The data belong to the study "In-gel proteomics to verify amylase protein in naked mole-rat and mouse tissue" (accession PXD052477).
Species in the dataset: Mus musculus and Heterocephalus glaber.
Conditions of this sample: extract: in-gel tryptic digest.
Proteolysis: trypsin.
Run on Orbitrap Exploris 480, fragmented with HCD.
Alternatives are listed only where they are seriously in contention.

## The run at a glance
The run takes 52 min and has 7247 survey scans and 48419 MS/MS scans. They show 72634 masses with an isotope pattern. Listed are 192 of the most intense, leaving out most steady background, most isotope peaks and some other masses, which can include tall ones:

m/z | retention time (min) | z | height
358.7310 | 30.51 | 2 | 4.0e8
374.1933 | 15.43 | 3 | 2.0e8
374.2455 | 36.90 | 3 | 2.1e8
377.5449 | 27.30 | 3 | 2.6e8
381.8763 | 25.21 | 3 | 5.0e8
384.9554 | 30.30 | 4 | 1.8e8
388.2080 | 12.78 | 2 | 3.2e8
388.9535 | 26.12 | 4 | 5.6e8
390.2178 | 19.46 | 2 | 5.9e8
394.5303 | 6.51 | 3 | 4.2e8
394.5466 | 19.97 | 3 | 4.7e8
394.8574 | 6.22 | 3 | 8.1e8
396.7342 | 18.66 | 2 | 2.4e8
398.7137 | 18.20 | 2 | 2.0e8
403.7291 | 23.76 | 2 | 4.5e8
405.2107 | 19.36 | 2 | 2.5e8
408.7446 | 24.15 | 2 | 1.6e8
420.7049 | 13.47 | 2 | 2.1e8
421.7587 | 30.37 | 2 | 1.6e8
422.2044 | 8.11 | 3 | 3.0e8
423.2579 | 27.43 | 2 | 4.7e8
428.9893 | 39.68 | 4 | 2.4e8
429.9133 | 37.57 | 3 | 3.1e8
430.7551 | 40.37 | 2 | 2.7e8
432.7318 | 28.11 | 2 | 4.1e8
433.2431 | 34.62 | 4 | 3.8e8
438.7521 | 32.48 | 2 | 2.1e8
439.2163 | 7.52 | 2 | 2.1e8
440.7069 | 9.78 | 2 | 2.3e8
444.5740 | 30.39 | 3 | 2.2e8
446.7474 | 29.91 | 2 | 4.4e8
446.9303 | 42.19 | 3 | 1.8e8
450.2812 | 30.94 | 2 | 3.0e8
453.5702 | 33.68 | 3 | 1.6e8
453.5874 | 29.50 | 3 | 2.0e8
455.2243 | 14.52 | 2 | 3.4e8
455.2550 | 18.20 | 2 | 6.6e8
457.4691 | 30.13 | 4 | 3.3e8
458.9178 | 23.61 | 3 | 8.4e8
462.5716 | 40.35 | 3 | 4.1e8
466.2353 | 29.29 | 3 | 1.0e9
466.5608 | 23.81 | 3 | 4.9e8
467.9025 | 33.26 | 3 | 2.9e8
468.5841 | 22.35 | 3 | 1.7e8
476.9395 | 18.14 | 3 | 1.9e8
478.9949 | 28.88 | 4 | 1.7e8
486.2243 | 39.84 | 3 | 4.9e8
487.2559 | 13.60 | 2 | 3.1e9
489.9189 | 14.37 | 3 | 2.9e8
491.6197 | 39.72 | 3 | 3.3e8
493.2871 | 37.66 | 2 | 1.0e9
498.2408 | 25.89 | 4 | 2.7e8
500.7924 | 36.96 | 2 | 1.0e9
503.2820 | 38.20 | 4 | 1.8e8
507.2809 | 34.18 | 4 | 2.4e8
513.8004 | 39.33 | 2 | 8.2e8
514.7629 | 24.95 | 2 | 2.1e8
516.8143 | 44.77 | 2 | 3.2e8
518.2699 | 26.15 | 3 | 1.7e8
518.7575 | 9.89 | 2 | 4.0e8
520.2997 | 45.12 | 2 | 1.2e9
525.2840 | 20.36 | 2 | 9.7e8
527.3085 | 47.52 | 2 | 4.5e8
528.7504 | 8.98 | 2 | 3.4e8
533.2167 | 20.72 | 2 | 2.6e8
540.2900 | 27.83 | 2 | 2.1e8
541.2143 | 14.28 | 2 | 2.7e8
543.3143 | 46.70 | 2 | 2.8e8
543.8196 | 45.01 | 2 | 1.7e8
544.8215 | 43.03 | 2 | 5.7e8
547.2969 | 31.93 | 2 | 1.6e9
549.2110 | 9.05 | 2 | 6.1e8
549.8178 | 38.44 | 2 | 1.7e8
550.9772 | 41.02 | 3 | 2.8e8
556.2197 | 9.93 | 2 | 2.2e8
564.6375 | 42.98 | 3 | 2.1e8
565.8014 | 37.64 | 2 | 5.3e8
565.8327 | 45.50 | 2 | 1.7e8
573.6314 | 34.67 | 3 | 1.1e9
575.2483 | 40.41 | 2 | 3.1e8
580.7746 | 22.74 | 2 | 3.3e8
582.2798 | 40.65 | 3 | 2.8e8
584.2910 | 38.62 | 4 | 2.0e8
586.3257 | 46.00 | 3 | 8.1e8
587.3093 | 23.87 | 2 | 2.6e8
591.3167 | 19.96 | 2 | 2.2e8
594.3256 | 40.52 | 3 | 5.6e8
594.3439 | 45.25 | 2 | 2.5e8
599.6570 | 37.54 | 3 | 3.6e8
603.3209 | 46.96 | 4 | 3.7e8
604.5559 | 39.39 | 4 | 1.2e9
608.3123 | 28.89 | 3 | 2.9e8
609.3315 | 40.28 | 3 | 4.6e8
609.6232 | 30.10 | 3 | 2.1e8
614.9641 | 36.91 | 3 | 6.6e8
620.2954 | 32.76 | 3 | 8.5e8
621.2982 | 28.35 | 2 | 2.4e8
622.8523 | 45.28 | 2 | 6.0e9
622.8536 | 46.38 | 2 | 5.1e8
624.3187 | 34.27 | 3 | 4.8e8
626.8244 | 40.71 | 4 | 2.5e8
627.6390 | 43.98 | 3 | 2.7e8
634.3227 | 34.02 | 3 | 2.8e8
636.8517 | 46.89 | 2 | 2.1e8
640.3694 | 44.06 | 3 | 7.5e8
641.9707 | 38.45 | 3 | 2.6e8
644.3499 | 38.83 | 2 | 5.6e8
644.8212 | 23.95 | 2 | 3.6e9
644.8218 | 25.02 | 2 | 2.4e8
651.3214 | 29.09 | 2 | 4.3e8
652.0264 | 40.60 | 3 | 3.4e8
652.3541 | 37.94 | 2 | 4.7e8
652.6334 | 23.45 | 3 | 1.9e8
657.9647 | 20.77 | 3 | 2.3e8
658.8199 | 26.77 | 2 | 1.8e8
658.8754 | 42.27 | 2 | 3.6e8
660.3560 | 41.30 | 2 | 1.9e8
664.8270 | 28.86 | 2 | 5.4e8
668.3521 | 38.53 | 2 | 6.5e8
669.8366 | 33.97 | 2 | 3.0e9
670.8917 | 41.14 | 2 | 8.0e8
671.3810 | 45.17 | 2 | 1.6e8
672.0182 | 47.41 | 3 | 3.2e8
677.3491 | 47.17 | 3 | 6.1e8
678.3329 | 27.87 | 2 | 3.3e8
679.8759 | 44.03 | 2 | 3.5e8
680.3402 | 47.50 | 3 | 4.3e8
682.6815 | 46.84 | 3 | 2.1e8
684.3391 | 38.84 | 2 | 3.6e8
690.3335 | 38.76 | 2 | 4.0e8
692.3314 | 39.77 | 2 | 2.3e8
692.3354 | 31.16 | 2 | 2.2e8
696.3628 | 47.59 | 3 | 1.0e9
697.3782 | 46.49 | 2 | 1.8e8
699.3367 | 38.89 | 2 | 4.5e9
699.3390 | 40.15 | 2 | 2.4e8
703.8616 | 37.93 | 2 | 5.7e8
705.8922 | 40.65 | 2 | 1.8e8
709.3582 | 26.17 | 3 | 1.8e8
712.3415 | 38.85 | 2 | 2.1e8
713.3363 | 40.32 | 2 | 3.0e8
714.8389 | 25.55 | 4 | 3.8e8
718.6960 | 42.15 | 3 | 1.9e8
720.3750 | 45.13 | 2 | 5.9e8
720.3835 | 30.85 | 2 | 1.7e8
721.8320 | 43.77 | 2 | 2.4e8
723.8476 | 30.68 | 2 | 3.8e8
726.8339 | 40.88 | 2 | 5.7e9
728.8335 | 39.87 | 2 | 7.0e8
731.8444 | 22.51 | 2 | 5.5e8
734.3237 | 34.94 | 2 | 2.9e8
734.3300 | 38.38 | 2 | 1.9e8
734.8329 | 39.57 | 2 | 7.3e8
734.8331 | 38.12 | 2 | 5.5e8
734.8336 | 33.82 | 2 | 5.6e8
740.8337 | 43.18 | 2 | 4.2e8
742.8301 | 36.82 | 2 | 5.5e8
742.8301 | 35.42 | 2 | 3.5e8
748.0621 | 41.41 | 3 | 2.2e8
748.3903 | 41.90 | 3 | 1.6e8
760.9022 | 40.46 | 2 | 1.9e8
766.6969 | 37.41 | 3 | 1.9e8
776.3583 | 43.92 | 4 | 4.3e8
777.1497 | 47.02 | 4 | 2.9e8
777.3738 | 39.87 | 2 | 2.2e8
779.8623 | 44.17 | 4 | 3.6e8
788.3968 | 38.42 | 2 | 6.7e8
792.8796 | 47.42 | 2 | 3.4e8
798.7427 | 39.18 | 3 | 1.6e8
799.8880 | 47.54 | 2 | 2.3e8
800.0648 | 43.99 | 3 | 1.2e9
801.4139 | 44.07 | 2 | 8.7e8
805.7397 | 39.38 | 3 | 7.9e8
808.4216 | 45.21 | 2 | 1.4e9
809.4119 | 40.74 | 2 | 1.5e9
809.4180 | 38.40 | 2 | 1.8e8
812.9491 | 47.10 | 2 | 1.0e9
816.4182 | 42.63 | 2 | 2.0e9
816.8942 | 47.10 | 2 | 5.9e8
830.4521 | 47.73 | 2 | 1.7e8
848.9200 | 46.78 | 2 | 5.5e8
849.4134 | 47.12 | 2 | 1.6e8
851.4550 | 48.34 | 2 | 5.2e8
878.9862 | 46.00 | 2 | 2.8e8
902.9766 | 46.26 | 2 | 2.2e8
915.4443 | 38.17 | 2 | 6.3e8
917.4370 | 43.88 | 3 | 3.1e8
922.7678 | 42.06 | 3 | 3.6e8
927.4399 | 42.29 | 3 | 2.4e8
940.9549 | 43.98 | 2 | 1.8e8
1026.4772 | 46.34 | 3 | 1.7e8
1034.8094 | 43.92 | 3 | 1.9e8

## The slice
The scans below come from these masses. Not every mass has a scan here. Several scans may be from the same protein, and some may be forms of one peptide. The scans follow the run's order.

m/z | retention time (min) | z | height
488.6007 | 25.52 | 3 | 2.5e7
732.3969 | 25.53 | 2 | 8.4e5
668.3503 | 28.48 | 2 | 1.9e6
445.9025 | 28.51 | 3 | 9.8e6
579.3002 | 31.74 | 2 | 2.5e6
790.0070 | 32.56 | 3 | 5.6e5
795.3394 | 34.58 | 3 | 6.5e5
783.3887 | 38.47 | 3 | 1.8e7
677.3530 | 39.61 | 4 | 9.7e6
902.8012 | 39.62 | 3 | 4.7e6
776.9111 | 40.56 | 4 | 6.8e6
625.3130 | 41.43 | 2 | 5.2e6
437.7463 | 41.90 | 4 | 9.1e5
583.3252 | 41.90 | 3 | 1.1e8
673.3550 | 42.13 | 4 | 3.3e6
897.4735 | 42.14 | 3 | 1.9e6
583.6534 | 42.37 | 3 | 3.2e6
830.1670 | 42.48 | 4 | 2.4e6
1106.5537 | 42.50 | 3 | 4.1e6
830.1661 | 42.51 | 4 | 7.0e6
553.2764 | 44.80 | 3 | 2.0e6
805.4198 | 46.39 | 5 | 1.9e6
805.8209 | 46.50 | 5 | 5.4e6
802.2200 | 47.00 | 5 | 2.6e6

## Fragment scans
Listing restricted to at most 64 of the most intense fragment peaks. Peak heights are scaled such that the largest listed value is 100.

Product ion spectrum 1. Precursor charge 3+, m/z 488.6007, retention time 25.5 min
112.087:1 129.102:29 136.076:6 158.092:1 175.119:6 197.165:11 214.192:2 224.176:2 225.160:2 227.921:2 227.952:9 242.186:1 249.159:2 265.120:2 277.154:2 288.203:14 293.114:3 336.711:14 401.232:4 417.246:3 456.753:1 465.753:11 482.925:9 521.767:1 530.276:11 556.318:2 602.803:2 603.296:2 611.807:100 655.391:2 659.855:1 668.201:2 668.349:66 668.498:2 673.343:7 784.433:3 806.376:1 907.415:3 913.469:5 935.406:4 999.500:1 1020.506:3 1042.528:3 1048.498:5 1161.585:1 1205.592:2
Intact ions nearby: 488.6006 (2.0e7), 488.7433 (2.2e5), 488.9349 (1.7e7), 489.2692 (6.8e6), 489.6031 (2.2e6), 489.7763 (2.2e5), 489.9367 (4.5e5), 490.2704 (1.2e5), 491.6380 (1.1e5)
Sequence: KIYEEEVRELR
Conf.: near certain
From: Glial fibrillary acidic protein (Gfap, P03995, Mus musculus)
Marked peaks: 112.087 (R-NH3 immonium), 136.076 (Y immonium), 158.092 (y1-NH3+), 175.119 (y1+), 214.192 (a2+), 224.176 (b2-H2O+), 225.160 (b2-NH3+), 242.186 (b2+), 249.159 (internal IY-CO), 265.120 (internal YE-CO), 277.154 (internal IY), 288.203 (y2+), 293.114 (internal YE), 336.711 (y5++), 401.232 (y6++), 417.246 (y3+), 456.753 (y7-H2O++), 465.753 (y7++), 482.925 (precursor-NH3+++), 521.767 (y8-NH3++), 530.276 (y8++), 556.318 (y4-NH3+), 602.803 (y9-H2O++), 603.296 (y9-NH3++), 611.807 (y9++), 655.391 (y5-NH3+), 668.349 (y10++), 784.433 (y6-NH3+), 913.469 (y7-NH3+)

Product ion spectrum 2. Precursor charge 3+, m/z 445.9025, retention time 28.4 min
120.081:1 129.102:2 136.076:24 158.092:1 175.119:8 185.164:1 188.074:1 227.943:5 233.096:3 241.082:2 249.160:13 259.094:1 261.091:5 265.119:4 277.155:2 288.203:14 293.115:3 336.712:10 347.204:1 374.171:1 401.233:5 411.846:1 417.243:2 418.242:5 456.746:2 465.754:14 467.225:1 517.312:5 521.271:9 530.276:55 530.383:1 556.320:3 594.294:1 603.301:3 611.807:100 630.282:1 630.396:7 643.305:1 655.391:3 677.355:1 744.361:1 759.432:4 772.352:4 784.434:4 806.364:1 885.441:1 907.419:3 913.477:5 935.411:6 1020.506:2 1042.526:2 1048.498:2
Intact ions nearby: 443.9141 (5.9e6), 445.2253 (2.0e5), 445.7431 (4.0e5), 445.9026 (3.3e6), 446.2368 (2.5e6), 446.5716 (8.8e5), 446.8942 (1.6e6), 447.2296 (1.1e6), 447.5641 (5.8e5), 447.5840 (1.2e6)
Against scan 1, the neutral mass is about 128.09 Da lighter. The peaks in common include that scan's y1+, y2+, y3+, y5++, y6++, y7++, y8++ and y9++.
Sequence: IYEEEVRELR
Conf.: near certain
From: Glial fibrillary acidic protein (Gfap, P03995, Mus musculus)
Marked peaks: 136.076 (Y immonium), 158.092 (y1-NH3+), 175.119 (y1+), 241.082 (internal EE-H2O), 249.160 (a2+), 259.094 (internal EE), 265.119 (internal YE-CO), 277.155 (b2+), 288.203 (y2+), 293.115 (internal YE), 336.712 (y5++), 401.233 (y6++), 417.243 (y3+), 456.746 (y7-H2O++), 465.754 (y7++), 521.271 (y8-H2O++), 530.276 (y8++), 556.320 (y4-NH3+), 611.807 (y9++), 655.391 (y5-NH3+), 784.434 (y6-NH3+), 913.477 (y7-NH3+), 1020.506 (a8+), 1042.526 (y8-NH3+), 1048.498 (b8+)
Probably co-isolated: MELVAATR (2+), giving 261.091 (b2+), 347.204 (y3+), 418.242 (y4+), 517.312 (y5+), 630.396 (y6+), 759.432 (y7+)

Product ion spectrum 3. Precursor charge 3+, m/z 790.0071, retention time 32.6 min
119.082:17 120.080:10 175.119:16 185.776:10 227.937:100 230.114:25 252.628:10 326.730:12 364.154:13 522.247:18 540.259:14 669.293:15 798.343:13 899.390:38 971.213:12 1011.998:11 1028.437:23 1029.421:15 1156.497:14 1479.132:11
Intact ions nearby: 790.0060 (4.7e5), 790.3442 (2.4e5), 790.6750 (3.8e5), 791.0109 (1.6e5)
Sequence: TQYEAVATSNM(ox)QETEEW(ox)YR
Conf.: toss-up
From: Glial fibrillary acidic protein (Gfap, P03995, Mus musculus), if the peptide is right
Marked peaks: 175.119 (y1+), 230.114 (b2+), 522.247 (y3-H2O+), 540.259 (y3+), 669.293 (y4+), 798.343 (y5+), 899.390 (y6+), 1028.437 (y7+), 1156.497 (y8+)

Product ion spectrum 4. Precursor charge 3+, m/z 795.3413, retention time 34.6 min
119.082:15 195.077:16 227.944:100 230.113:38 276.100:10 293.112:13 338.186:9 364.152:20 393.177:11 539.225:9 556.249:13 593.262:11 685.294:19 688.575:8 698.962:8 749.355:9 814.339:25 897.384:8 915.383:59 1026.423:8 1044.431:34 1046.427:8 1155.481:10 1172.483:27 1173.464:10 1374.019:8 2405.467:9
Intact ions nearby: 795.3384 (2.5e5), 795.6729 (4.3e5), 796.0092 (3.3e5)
Sequence: TQYEAVATSNM(ox)QETEEW(diox)YR
Conf.: very likely
From: Glial fibrillary acidic protein (Gfap, P03995, Mus musculus)
Marked peaks: 230.113 (b2+), 276.100 (internal M(ox)Q), 293.112 (internal YE), 338.186 (y2+), 364.152 (internal YEA), 393.177 (b3+), 539.225 (y3-NH3+), 556.249 (y3+), 593.262 (b5+), 685.294 (y4+), 814.339 (y5+), 897.384 (y6-H2O+), 915.383 (y6+), 1026.423 (y7-H2O+), 1044.431 (y7+), 1172.483 (y8+)

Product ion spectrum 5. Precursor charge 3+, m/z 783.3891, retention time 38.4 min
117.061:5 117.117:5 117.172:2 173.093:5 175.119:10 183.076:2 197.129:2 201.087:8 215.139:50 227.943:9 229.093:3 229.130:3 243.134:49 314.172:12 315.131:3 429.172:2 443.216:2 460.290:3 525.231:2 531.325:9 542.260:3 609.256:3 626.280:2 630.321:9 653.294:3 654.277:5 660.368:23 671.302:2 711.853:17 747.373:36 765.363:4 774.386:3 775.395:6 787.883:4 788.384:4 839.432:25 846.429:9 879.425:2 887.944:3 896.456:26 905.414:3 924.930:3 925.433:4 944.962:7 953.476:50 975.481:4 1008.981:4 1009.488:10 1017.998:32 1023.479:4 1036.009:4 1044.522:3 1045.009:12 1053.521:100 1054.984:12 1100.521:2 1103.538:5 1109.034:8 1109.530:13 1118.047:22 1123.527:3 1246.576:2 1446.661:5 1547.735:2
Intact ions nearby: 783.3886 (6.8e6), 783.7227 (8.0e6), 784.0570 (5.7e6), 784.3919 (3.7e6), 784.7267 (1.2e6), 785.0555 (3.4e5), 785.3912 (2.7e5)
Sequence: LEAENNLAAYRQEADEATLAR
Conf.: near certain
From: Glial fibrillary acidic protein (Gfap, P03995, Mus musculus)
Marked peaks: 173.093 (internal AT), 175.119 (y1+), 183.076 (internal EA-H2O), 201.087 (internal EA), 215.139 (a2+), 229.093 (internal NN), 229.130 (y2-NH3+), 243.134 (b2+), 314.172 (b3+), 315.131 (internal AEN), 429.172 (internal AENN), 443.216 (b4+), 460.290 (y4+), 531.325 (y5+), 630.321 (y11++), 653.294 (b6-H2O+), 654.277 (b6-NH3+), 660.368 (y6+), 671.302 (b6+), 711.853 (y12++), 747.373 (y13++), 774.386 (y14-NH3++), 775.395 (y7+), 839.432 (y15++), 846.429 (y8+), 887.944 (y16-NH3++), 896.456 (y16++), 944.962 (y17-NH3++), 953.476 (y17++), 975.481 (y9+), 1008.981 (y18-H2O++), 1009.488 (y18-NH3++), 1017.998 (y18++), 1044.522 (y19-H2O++), 1045.009 (y19-NH3++), 1053.521 (y19++), 1103.538 (y10+), 1109.034 (y20-H2O++), 1109.530 (y20-NH3++), 1118.047 (y20++), 1547.735 (y14-NH3+)

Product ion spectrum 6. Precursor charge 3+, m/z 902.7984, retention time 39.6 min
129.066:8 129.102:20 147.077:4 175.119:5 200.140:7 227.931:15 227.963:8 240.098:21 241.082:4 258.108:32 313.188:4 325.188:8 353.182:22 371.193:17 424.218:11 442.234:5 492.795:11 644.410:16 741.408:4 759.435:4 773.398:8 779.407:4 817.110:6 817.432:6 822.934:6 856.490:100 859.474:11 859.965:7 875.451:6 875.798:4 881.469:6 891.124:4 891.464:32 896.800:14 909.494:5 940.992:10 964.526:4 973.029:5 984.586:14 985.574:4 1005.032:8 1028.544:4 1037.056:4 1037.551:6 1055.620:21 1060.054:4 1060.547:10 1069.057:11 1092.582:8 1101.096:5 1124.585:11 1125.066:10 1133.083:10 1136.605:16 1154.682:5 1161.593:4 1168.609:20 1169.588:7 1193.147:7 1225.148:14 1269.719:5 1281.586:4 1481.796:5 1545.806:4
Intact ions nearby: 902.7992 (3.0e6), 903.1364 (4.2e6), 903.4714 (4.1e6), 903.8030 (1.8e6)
Sequence: EQLAQQQVHVEM(ox)DVAKPDLTAALR
Conf.: near certain
From: Glial fibrillary acidic protein (Gfap, P03995, Mus musculus)
Marked peaks: 175.119 (y1+), 200.140 (internal AK), 240.098 (b2-H2O+), 241.082 (b2-NH3+), 258.108 (b2+), 313.188 (internal QLA), 353.182 (b3-H2O+), 371.193 (b3+), 424.218 (b4-H2O+), 442.234 (b4+), 492.795 (y9++), 644.410 (y6+), 759.435 (y7+), 773.398 (y14++), 779.407 (y21+++), 822.934 (y15++), 856.490 (y8+), 881.469 (precursor-CH4SO+++), 891.464 (y16++), 896.800 (precursor-H2O+++), 940.992 (y17++), 973.029 (y18-CH4SO++), 984.586 (y9+), 1005.032 (y18++), 1037.056 (y19-CH4SO++), 1037.551 (y19-CH4SO++ iso1), 1055.620 (y10+), 1060.054 (y19-H2O++), 1060.547 (y19-NH3++), 1069.057 (y19++), 1124.585 (y20-NH3++), 1133.083 (y20++), 1136.605 (y21-CH4SO++), 1154.682 (y11+), 1161.593 (b10+), 1168.609 (y21++), 1193.147 (y22-CH4SO++), 1225.148 (y22++), 1269.719 (y12+), 1481.796 (y14-CH4SO+), 1545.806 (y14+)

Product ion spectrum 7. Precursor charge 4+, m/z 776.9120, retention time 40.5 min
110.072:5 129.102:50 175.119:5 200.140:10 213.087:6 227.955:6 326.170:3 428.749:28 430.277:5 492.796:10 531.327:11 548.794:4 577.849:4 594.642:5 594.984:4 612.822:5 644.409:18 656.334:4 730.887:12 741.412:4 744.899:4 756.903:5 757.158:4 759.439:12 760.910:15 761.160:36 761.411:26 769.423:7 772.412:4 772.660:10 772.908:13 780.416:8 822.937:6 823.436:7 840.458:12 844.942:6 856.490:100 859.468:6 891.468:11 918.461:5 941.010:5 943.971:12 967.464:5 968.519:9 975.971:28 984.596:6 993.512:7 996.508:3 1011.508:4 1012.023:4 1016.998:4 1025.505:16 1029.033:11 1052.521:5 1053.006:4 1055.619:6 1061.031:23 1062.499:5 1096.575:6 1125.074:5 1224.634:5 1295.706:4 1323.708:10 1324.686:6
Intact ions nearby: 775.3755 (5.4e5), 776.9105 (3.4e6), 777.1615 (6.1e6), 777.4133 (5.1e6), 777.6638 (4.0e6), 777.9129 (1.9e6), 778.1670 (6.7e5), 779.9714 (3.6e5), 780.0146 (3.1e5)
Against scan 6, the neutral mass is about 398.25 Da heavier. Shared peaks include scan 6's y7+, y8+, y9+, y9++, y10+, y15++, y16++ and y17++. Shifted by that mass: that scan's b3+ to 769.423 (b6+ here).
Sequence: ELREQLAQQQVHVEM(ox)DVAKPDLTAALR
Conf.: near certain
From: Glial fibrillary acidic protein (Gfap, P03995, Mus musculus)
Marked peaks: 110.072 (H immonium), 175.119 (y1+), 200.140 (internal AK), 213.087 (internal PD), 326.170 (internal PDL), 428.749 (y8++), 430.277 (y4+), 492.796 (y9++), 531.327 (y5+), 548.794 (b9++), 577.849 (y11++), 594.642 (y16+++), 612.822 (b10++), 644.409 (y6+), 656.334 (b5+), 730.887 (b12++), 759.439 (y7+), 760.910 (precursor-CH4SO++++), 761.160 (precursor-CH4SO++++ iso1), 761.411 (precursor-CH4SO++++ iso2), 769.423 (b6+), 772.412 (precursor-H2O++++), 772.660 (precursor-NH3++++), 772.908 (precursor-NH3++++ iso1), 780.416 (b13++), 822.937 (y15++), 823.436 (b7-NH3+), 840.458 (b7+), 844.942 (b14++), 856.490 (y8+), 859.468 (y16-CH4SO++), 891.468 (y16++), 918.461 (b15++), 941.010 (y17++), 967.464 (b16-NH3++), 968.519 (b8+), 975.971 (b16++), 984.596 (y9+), 996.508 (y18-NH3++), 1016.998 (b17-NH3++), 1025.505 (b17++), 1052.521 (b18-NH3++), 1055.619 (y10+), 1061.031 (b18++), 1096.575 (b9+), 1125.074 (b19++), 1224.634 (b10+), 1295.706 (a11+), 1323.708 (b11+)

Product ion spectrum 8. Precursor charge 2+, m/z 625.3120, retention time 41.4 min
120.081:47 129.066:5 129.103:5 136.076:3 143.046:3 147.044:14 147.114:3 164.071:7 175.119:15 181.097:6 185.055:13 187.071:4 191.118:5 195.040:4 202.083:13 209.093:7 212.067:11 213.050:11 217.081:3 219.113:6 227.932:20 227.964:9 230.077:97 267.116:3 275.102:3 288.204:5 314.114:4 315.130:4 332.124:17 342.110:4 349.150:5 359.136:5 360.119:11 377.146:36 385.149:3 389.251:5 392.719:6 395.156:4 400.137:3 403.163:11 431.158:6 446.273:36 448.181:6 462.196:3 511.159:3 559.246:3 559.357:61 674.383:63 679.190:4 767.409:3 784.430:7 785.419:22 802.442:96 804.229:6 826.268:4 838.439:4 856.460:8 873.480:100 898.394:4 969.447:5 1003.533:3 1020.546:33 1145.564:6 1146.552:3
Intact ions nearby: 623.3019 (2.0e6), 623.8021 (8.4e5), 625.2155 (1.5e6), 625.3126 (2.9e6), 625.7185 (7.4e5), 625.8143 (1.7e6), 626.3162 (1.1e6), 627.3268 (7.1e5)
Sequence: DNFAQDLGTLR
Conf.: near certain
From: Glial fibrillary acidic protein (Gfap, P03995, Mus musculus)
Marked peaks: 120.081 (F immonium), 175.119 (y1+), 191.118 (internal FA-CO), 202.083 (a2+), 212.067 (b2-H2O+), 213.050 (b2-NH3+), 219.113 (internal FA), 230.077 (b2+), 288.204 (y2+), 315.130 (internal AQD), 349.150 (a3+), 359.136 (b3-H2O+), 360.119 (b3-NH3+), 377.146 (b3+), 389.251 (y3+), 392.719 (y7-H2O++), 431.158 (b4-NH3+), 446.273 (y4+), 448.181 (b4+), 462.196 (internal FAQD), 559.357 (y5+), 674.383 (y6+), 784.430 (y7-H2O+), 785.419 (y7-NH3+), 802.442 (y7+), 856.460 (y8-NH3+), 873.480 (y8+), 1020.546 (y9+)

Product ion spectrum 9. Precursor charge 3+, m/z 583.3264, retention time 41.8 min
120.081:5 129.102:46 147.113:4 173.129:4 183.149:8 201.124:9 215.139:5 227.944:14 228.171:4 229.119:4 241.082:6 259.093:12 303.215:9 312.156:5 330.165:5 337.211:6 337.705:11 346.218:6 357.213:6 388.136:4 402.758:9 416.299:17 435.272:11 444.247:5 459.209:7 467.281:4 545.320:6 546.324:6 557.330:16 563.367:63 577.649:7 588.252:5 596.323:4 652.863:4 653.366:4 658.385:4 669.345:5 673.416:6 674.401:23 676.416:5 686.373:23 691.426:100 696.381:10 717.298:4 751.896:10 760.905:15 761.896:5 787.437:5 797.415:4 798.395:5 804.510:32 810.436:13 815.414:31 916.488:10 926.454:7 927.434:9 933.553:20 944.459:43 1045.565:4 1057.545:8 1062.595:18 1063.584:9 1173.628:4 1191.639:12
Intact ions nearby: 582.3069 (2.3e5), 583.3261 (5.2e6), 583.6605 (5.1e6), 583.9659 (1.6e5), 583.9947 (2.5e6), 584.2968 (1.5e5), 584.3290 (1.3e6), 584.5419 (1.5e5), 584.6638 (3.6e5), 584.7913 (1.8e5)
Sequence: KVESLEEEIQFLRK
Conf.: near certain
From: Glial fibrillary acidic protein (Gfap, P03995, Mus musculus)
Marked peaks: 120.081 (F immonium), 129.102 (y1-H2O+), 147.113 (y1+), 173.129 (internal SL-CO), 201.124 (internal SL), 228.171 (b2+), 229.119 (internal VE), 241.082 (internal EE-H2O), 259.093 (internal EE), 303.215 (y2+), 312.156 (internal ESL-H2O), 330.165 (internal ESL), 337.705 (y5-NH3++), 346.218 (y5++), 357.213 (b3+), 388.136 (internal EEE), 402.758 (y6++), 416.299 (y3+), 444.247 (b4+), 459.209 (internal ESLE), 467.281 (y7++), 545.320 (internal QFLR), 557.330 (b5+), 563.367 (y4+), 577.649 (precursor-NH3+++), 596.323 (y9++), 652.863 (y10++), 653.366 (y10++ iso1), 669.345 (b6-NH3+), 674.401 (y5-NH3+), 686.373 (b6+), 691.426 (y5+), 696.381 (y11++), 751.896 (y12-H2O++), 760.905 (y12++), 798.395 (b7-NH3+), 804.510 (y6+), 810.436 (y13++), 815.414 (b7+), 926.454 (b8-H2O+), 927.434 (b8-NH3+), 933.553 (y7+), 944.459 (b8+), 1045.565 (y8-NH3+), 1057.545 (b9+), 1062.595 (y8+), 1173.628 (y9-H2O+), 1191.639 (y9+)

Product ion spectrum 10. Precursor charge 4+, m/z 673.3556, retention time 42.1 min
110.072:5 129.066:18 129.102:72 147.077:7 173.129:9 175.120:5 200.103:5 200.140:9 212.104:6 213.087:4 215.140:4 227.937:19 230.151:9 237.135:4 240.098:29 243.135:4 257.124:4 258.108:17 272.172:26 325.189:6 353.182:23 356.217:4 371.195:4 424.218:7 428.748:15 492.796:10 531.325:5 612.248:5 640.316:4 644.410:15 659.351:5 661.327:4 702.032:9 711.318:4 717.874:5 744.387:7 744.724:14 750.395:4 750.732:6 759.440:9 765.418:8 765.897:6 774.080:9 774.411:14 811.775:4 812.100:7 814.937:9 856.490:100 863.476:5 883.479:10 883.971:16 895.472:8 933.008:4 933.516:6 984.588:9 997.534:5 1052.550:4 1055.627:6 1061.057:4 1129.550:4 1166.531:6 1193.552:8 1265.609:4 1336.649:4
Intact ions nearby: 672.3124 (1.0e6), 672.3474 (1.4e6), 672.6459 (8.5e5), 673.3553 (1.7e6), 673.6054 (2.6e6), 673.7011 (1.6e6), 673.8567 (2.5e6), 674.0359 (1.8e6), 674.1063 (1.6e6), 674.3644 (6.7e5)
Compared with scan 6, this peptide measures about 15.98 Da lighter. Shared peaks include scan 6's b3+, y1+, y6+, y7+, y8+, y9+, y9++ and y10+. Moved by the same mass, divided by the ion's charge: scan 6's y14++ to 765.418, y15++ to 814.937, y16++ to 883.479, y17++ to 933.008, y19++ to 1061.057.
Sequence: EQLAQQQVHVEMDVAKPDLTAALR
Conf.: near certain
From: Glial fibrillary acidic protein (Gfap, P03995, Mus musculus)
Marked peaks: 110.072 (H immonium), 175.120 (y1+), 200.103 (internal AQ), 200.140 (internal AK), 213.087 (internal PD), 215.140 (internal LT), 237.135 (internal VH), 240.098 (b2-H2O+), 257.124 (internal QQ), 258.108 (b2+), 353.182 (b3-H2O+), 371.195 (b3+), 424.218 (b4-H2O+), 428.748 (y8++), 492.796 (y9++), 531.325 (y5+), 644.410 (y6+), 750.395 (y20+++), 750.732 (y20+++ iso1), 759.440 (y7+), 765.418 (y14++), 774.080 (y21+++), 774.411 (y21+++ iso1), 811.775 (y22+++), 814.937 (y15++), 856.490 (y8+), 883.479 (y16++), 933.008 (y17++), 933.516 (y17++ iso1), 984.588 (y9+), 1052.550 (y19-NH3++), 1055.627 (y10+), 1061.057 (y19++)

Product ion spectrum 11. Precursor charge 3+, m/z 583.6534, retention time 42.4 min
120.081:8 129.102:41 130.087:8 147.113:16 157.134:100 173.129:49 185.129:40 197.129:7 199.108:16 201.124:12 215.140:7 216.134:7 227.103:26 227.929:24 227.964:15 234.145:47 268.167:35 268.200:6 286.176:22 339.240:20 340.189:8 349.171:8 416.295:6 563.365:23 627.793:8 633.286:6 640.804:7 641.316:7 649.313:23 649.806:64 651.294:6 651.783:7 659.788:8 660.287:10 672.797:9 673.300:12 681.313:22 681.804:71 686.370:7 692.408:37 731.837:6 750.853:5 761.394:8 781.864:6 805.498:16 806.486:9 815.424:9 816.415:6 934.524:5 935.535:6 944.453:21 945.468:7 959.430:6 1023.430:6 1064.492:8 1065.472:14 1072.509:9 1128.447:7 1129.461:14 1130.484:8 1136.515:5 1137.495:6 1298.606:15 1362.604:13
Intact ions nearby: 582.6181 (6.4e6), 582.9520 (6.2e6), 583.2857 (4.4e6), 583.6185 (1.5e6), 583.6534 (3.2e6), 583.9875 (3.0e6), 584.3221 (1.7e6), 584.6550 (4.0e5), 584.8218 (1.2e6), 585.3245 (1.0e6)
Against scan 9, this peptide measures about 0.98 Da heavier. The peaks in common include scan 9's b6+, b7+, b8+, y1+, y3+ and y4+. Moved by the same mass, divided by the ion's charge: scan 9's y5+ to 692.408, y6+ to 805.498, y7+ to 934.524, y12++ to 761.394.
Sequence: KVESLEEEIQ(deam)FLRK
Conf.: near certain
From: Glial fibrillary acidic protein (Gfap, P03995, Mus musculus)
Marked peaks: 120.081 (F immonium), 129.102 (y1-H2O+), 130.087 (y1-NH3+), 147.113 (y1+), 340.189 (b3-NH3+), 416.295 (y3+), 563.365 (y4+), 686.370 (b6+), 692.408 (y5+), 761.394 (y12++), 805.498 (y6+), 815.424 (b7+), 934.524 (y7+), 935.535 (y7+ iso1), 944.453 (b8+)

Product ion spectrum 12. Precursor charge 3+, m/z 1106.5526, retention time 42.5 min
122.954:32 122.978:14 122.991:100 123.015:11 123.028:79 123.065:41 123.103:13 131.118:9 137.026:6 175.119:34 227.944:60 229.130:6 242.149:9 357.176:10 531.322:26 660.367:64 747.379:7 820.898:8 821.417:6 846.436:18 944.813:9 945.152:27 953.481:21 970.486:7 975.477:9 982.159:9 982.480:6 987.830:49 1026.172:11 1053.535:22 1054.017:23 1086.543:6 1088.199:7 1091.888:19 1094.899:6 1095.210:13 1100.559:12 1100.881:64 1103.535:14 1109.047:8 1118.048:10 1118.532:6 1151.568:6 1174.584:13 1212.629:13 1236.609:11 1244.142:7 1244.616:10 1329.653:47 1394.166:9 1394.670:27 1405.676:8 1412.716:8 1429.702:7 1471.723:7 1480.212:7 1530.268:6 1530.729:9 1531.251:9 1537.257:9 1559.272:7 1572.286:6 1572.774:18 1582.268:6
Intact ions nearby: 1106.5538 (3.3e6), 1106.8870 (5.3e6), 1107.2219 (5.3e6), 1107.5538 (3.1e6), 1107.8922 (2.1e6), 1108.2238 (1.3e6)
Against scan 5, this peptide measures about 969.49 Da heavier. Shared peaks include scan 5's y5+, y6+, y8+, y9+, y10+, y13++, y17++ and y20++. Moved by the same mass: that scan's b2+ to 1212.629 (b10+ here), b4+ to 1412.716 (b12+ here).
Sequence: LQDETNLRLEAENNLAAYRQEADEATLAR
Conf.: near certain
From: Glial fibrillary acidic protein (Gfap, P03995, Mus musculus)
Marked peaks: 175.119 (y1+), 229.130 (y2-NH3+), 242.149 (b2+), 357.176 (b3+), 531.322 (y5+), 660.367 (y6+), 747.379 (y13++), 820.898 (b14++), 846.436 (y8+), 953.481 (y17++), 970.486 (b8+), 975.477 (y9+), 987.830 (y26+++), 1026.172 (y27+++), 1100.559 (precursor-H2O+++), 1100.881 (precursor-NH3+++), 1103.535 (y10+), 1109.047 (y20-H2O++), 1118.048 (y20++), 1174.584 (y21++), 1212.629 (b10+), 1236.609 (b21++), 1329.653 (b23++), 1394.166 (b24++), 1394.670 (b12-H2O+), 1405.676 (y12-NH3+), 1412.716 (b12+), 1429.702 (b25++), 1480.212 (b26++), 1572.286 (b28++), 1572.774 (b28++ iso1)

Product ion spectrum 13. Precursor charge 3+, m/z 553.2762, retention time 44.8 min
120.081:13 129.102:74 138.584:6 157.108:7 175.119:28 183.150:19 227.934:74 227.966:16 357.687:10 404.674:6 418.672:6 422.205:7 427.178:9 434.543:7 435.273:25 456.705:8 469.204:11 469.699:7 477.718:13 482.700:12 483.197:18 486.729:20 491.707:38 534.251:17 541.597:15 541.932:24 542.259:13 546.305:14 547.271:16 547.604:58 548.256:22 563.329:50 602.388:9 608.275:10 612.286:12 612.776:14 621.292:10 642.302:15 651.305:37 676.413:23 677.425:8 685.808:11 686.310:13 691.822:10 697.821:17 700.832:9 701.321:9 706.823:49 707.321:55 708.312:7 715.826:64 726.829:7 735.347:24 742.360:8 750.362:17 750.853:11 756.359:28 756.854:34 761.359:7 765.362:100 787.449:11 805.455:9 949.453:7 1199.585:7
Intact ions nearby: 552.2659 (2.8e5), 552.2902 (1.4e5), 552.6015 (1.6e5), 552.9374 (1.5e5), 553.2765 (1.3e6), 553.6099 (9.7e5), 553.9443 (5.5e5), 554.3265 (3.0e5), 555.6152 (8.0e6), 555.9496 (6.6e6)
Against scan 9, this peptide measures about 90.15 Da lighter. Shifted by that mass, divided by the ion's charge: scan 9's y11++ to 651.305 (y10++ here), y12++ to 715.826 (y11++ here), y13++ to 765.362 (y12++ here).
Sequence: KVESLEEEIQFLR + a calcium ion in place of two protons (+37.947 Da) (site open)
Conf.: very likely
From: Glial fibrillary acidic protein (Gfap, P03995, Mus musculus)
Marked peaks: 120.081 (F immonium), 157.108 (y1-H2O+), 175.119 (y1+), 418.672 (b7-NH3++), 427.178 (b7++), 434.543 (y10+++), 435.273 (y3+), 477.718 (y7-H2O++), 482.700 (b8-H2O++), 483.197 (b8-NH3++), 486.729 (y7++), 491.707 (b8++), 546.305 (y4-NH3+), 547.271 (precursor-H2O+++), 547.604 (precursor-NH3+++), 548.256 (b9++), 563.329 (y4+), 612.286 (b10++), 642.302 (y10-H2O++), 651.305 (y10++), 676.413 (y5+), 685.808 (b11++), 686.310 (b11++ iso1), 706.823 (y11-H2O++), 707.321 (y11-NH3++), 715.826 (y11++), 742.360 (b12++), 756.359 (y12-H2O++), 756.854 (y12-NH3++), 765.362 (y12++), 787.449 (y6-H2O+), 805.455 (y6+)

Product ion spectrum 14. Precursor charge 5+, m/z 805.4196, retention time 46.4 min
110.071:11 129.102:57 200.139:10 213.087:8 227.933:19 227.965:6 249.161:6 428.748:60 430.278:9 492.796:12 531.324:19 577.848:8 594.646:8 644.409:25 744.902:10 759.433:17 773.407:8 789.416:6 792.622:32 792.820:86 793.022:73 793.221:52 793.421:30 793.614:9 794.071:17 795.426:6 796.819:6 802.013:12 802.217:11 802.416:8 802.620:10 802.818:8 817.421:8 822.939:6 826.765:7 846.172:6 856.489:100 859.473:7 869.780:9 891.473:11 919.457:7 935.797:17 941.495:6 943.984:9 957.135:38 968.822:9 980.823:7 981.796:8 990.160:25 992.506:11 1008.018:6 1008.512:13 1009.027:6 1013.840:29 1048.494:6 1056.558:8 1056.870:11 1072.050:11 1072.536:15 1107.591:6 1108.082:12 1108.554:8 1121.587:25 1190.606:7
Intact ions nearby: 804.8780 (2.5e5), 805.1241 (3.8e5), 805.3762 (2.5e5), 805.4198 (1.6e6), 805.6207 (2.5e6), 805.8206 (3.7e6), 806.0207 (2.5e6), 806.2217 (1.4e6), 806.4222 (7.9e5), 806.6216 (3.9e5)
Compared with scan 7, the neutral mass is about 918.44 Da heavier. Recurring here: that scan's y7+, y8+, y8++, y9++, y11++, y15++, y16++ and y16+++. Shifted by that mass, divided by the ion's charge: scan 7's b9++ to 1008.018 (b16++ here), b10++ to 1072.050 (b17++ here).
Sequence: IYEEEVRELREQLAQQQVHVEM(ox)DVAKPDLTAALR
Conf.: near certain
From: Glial fibrillary acidic protein (Gfap, P03995, Mus musculus)
Marked peaks: 110.071 (H immonium), 200.139 (internal AK), 213.087 (internal PD), 249.161 (a2+), 428.748 (y8++), 430.278 (y4+), 492.796 (y9++), 531.324 (y5+), 577.848 (y11++), 594.646 (y16+++), 644.409 (y6+), 759.433 (y7+), 773.407 (y14++), 792.622 (precursor-CH4SO^5), 792.820 (precursor-CH4SO^5 iso1), 793.022 (precursor-CH4SO^5 iso2), 793.221 (precursor-CH4SO^5 iso3), 802.013 (precursor-NH3^5), 802.217 (precursor-NH3^5 iso1), 802.416 (precursor-NH3^5 iso2), 802.620 (precursor-NH3^5 iso3), 822.939 (y15++), 826.765 (b20+++), 856.489 (y8+), 859.473 (y16-CH4SO++), 869.780 (b21+++), 891.473 (y16++), 919.457 (b7+), 943.984 (b15++), 957.135 (b23+++), 990.160 (b24+++), 1008.018 (b16++), 1008.512 (b16++ iso1), 1013.840 (b25+++), 1048.494 (b8+), 1072.050 (b17++), 1121.587 (b18++)

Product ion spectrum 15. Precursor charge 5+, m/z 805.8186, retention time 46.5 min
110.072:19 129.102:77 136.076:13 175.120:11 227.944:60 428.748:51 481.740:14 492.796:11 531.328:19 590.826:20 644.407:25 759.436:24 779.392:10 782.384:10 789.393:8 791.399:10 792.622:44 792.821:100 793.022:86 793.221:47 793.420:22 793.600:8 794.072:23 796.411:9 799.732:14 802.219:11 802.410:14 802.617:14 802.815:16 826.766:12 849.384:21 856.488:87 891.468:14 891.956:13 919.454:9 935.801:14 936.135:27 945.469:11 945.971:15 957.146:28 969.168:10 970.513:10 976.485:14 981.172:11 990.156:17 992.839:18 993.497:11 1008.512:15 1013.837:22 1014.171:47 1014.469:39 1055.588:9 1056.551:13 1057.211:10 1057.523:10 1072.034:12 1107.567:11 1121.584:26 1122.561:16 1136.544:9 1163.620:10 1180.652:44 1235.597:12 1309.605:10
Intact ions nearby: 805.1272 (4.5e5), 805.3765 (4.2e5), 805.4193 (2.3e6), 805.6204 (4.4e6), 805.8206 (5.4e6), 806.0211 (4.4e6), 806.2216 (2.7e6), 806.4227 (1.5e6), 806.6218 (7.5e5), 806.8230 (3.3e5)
Sequence: IYEEEVRELREQLAQQQVHVEM(ox)DVAKPDLTAALR with an M+2 precursor
Conf.: likely
Runners-up: IYEEEVRELREQLAQQ(deam)QVHVEM(ox)DVAKPDLTAALR with an M+1 precursor [long shot]; IYEEEVRELREQ(deam)LAQQQVHVEM(ox)DVAKPDLTAALR with an M+1 precursor [long shot]; IYEEEVRELREQLAQ(deam)QQVHVEM(ox)DVAKPDLTAALR with an M+1 precursor [long shot]
From: Glial fibrillary acidic protein (Gfap, P03995, Mus musculus)
Marked peaks for the first candidate: 110.072 (H immonium), 136.076 (Y immonium), 175.120 (y1+), 428.748 (y8++), 492.796 (y9++), 531.328 (y5+), 644.407 (y6+), 759.436 (y7+), 792.622 (precursor-CH4SO^5), 792.821 (precursor-CH4SO^5 iso1), 793.022 (precursor-CH4SO^5 iso2), 793.221 (precursor-CH4SO^5 iso3), 826.766 (b20+++), 856.488 (y8+), 891.468 (y16++), 919.454 (b7+), 957.146 (b23+++), 990.156 (b24+++), 1013.837 (b25+++), 1014.171 (b25+++ iso1), 1056.551 (b26+++), 1072.034 (b17++), 1121.584 (b18++), 1163.620 (y30+++)

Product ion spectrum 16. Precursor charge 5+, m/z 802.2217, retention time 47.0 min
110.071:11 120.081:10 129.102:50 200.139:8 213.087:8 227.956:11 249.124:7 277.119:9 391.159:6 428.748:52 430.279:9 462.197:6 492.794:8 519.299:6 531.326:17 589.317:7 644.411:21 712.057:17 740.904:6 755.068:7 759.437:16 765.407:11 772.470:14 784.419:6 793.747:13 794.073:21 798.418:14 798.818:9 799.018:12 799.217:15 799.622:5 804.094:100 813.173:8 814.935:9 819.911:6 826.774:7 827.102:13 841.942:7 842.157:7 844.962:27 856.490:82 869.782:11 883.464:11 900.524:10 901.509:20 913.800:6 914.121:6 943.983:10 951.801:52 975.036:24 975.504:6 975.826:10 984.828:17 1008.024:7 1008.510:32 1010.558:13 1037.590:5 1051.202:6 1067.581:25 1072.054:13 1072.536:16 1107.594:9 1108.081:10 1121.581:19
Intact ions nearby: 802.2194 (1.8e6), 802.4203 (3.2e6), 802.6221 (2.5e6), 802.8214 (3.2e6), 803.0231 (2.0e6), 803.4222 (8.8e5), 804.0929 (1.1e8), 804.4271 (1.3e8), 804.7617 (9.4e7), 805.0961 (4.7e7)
Compared with scan 14, this peptide measures about 15.99 Da lighter. The peaks in common include scan 14's b21+++, y4+, y5+, y6+, y7+, y8+, y8++ and y9++. Moved by the same mass, divided by the ion's charge: scan 14's b23+++ to 951.801, b24+++ to 984.828, b25+++ to 1008.510, y14++ to 765.407, y15++ to 814.935.
Sequence: IYEEEVRELREQLAQQQVHVEMDVAKPDLTAALR
Conf.: very likely
From: Glial fibrillary acidic protein (Gfap, P03995, Mus musculus)
Marked peaks: 110.071 (H immonium), 200.139 (internal AK), 213.087 (internal PD), 428.748 (y8++), 430.279 (y4+), 492.794 (y9++), 531.326 (y5+), 589.317 (y16+++), 644.411 (y6+), 759.437 (y7+), 765.407 (y14++), 793.747 (b19+++), 798.818 (precursor-NH3^5), 799.018 (precursor-NH3^5 iso1), 799.217 (precursor-NH3^5 iso2), 814.935 (y15++), 826.774 (b20+++), 827.102 (b20+++ iso1), 856.490 (y8+), 869.782 (b21+++), 883.464 (y16++), 943.983 (b15++), 951.801 (b23+++), 984.828 (b24+++), 1008.024 (b16++), 1008.510 (b25+++), 1051.202 (b26+++), 1072.054 (b17++), 1121.581 (b18++)

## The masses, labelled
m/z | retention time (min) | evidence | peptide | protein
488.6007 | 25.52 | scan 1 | KIYEEEVRELR | Gfap
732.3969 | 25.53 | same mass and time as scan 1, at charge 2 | KIYEEEVRELR | Gfap
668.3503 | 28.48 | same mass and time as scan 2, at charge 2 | IYEEEVRELR | Gfap
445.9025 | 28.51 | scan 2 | IYEEEVRELR | Gfap
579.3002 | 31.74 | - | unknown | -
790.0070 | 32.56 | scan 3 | TQYEAVATSNM(ox)QETEEW(ox)YR (only a guess) | Gfap, if the peptide is right
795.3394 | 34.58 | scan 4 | TQYEAVATSNM(ox)QETEEW(diox)YR | Gfap
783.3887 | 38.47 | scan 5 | LEAENNLAAYRQEADEATLAR | Gfap
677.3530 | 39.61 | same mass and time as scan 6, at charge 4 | EQLAQQQVHVEM(ox)DVAKPDLTAALR | Gfap
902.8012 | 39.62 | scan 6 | EQLAQQQVHVEM(ox)DVAKPDLTAALR | Gfap
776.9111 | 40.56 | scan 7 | ELREQLAQQQVHVEM(ox)DVAKPDLTAALR | Gfap
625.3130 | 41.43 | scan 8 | DNFAQDLGTLR | Gfap
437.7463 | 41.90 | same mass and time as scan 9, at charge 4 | KVESLEEEIQFLRK | Gfap
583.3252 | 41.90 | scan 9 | KVESLEEEIQFLRK | Gfap
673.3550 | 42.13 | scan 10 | EQLAQQQVHVEMDVAKPDLTAALR | Gfap
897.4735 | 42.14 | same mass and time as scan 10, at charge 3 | EQLAQQQVHVEMDVAKPDLTAALR | Gfap
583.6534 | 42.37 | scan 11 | KVESLEEEIQ(deam)FLRK | Gfap
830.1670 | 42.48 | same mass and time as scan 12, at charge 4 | LQDETNLRLEAENNLAAYRQEADEATLAR | Gfap
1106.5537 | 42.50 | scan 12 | LQDETNLRLEAENNLAAYRQEADEATLAR | Gfap
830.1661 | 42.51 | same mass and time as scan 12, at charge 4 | LQDETNLRLEAENNLAAYRQEADEATLAR | Gfap
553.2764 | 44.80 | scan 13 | KVESLEEEIQFLR, carrying a calcium ion in place of two protons (+37.947 Da) at an undetermined site | Gfap
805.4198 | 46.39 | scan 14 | IYEEEVRELREQLAQQQVHVEM(ox)DVAKPDLTAALR | Gfap
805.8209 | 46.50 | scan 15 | IYEEEVRELREQLAQQQVHVEM(ox)DVAKPDLTAALR with an M+2 precursor (uncertain) | Gfap
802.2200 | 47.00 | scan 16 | IYEEEVRELREQLAQQQVHVEMDVAKPDLTAALR | Gfap

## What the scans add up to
- Scans 1, 2, 4, 5, 6, 7, 8, 9, 10, 11, 12, 13, 14, 15 and 16: 11 peptides of Glial fibrillary acidic protein (Gfap, P03995, Mus musculus). These scans cover residues 139-149, 152-180, 186-233 and 237-255 of its 430 residues. Scan 3 may belong here too.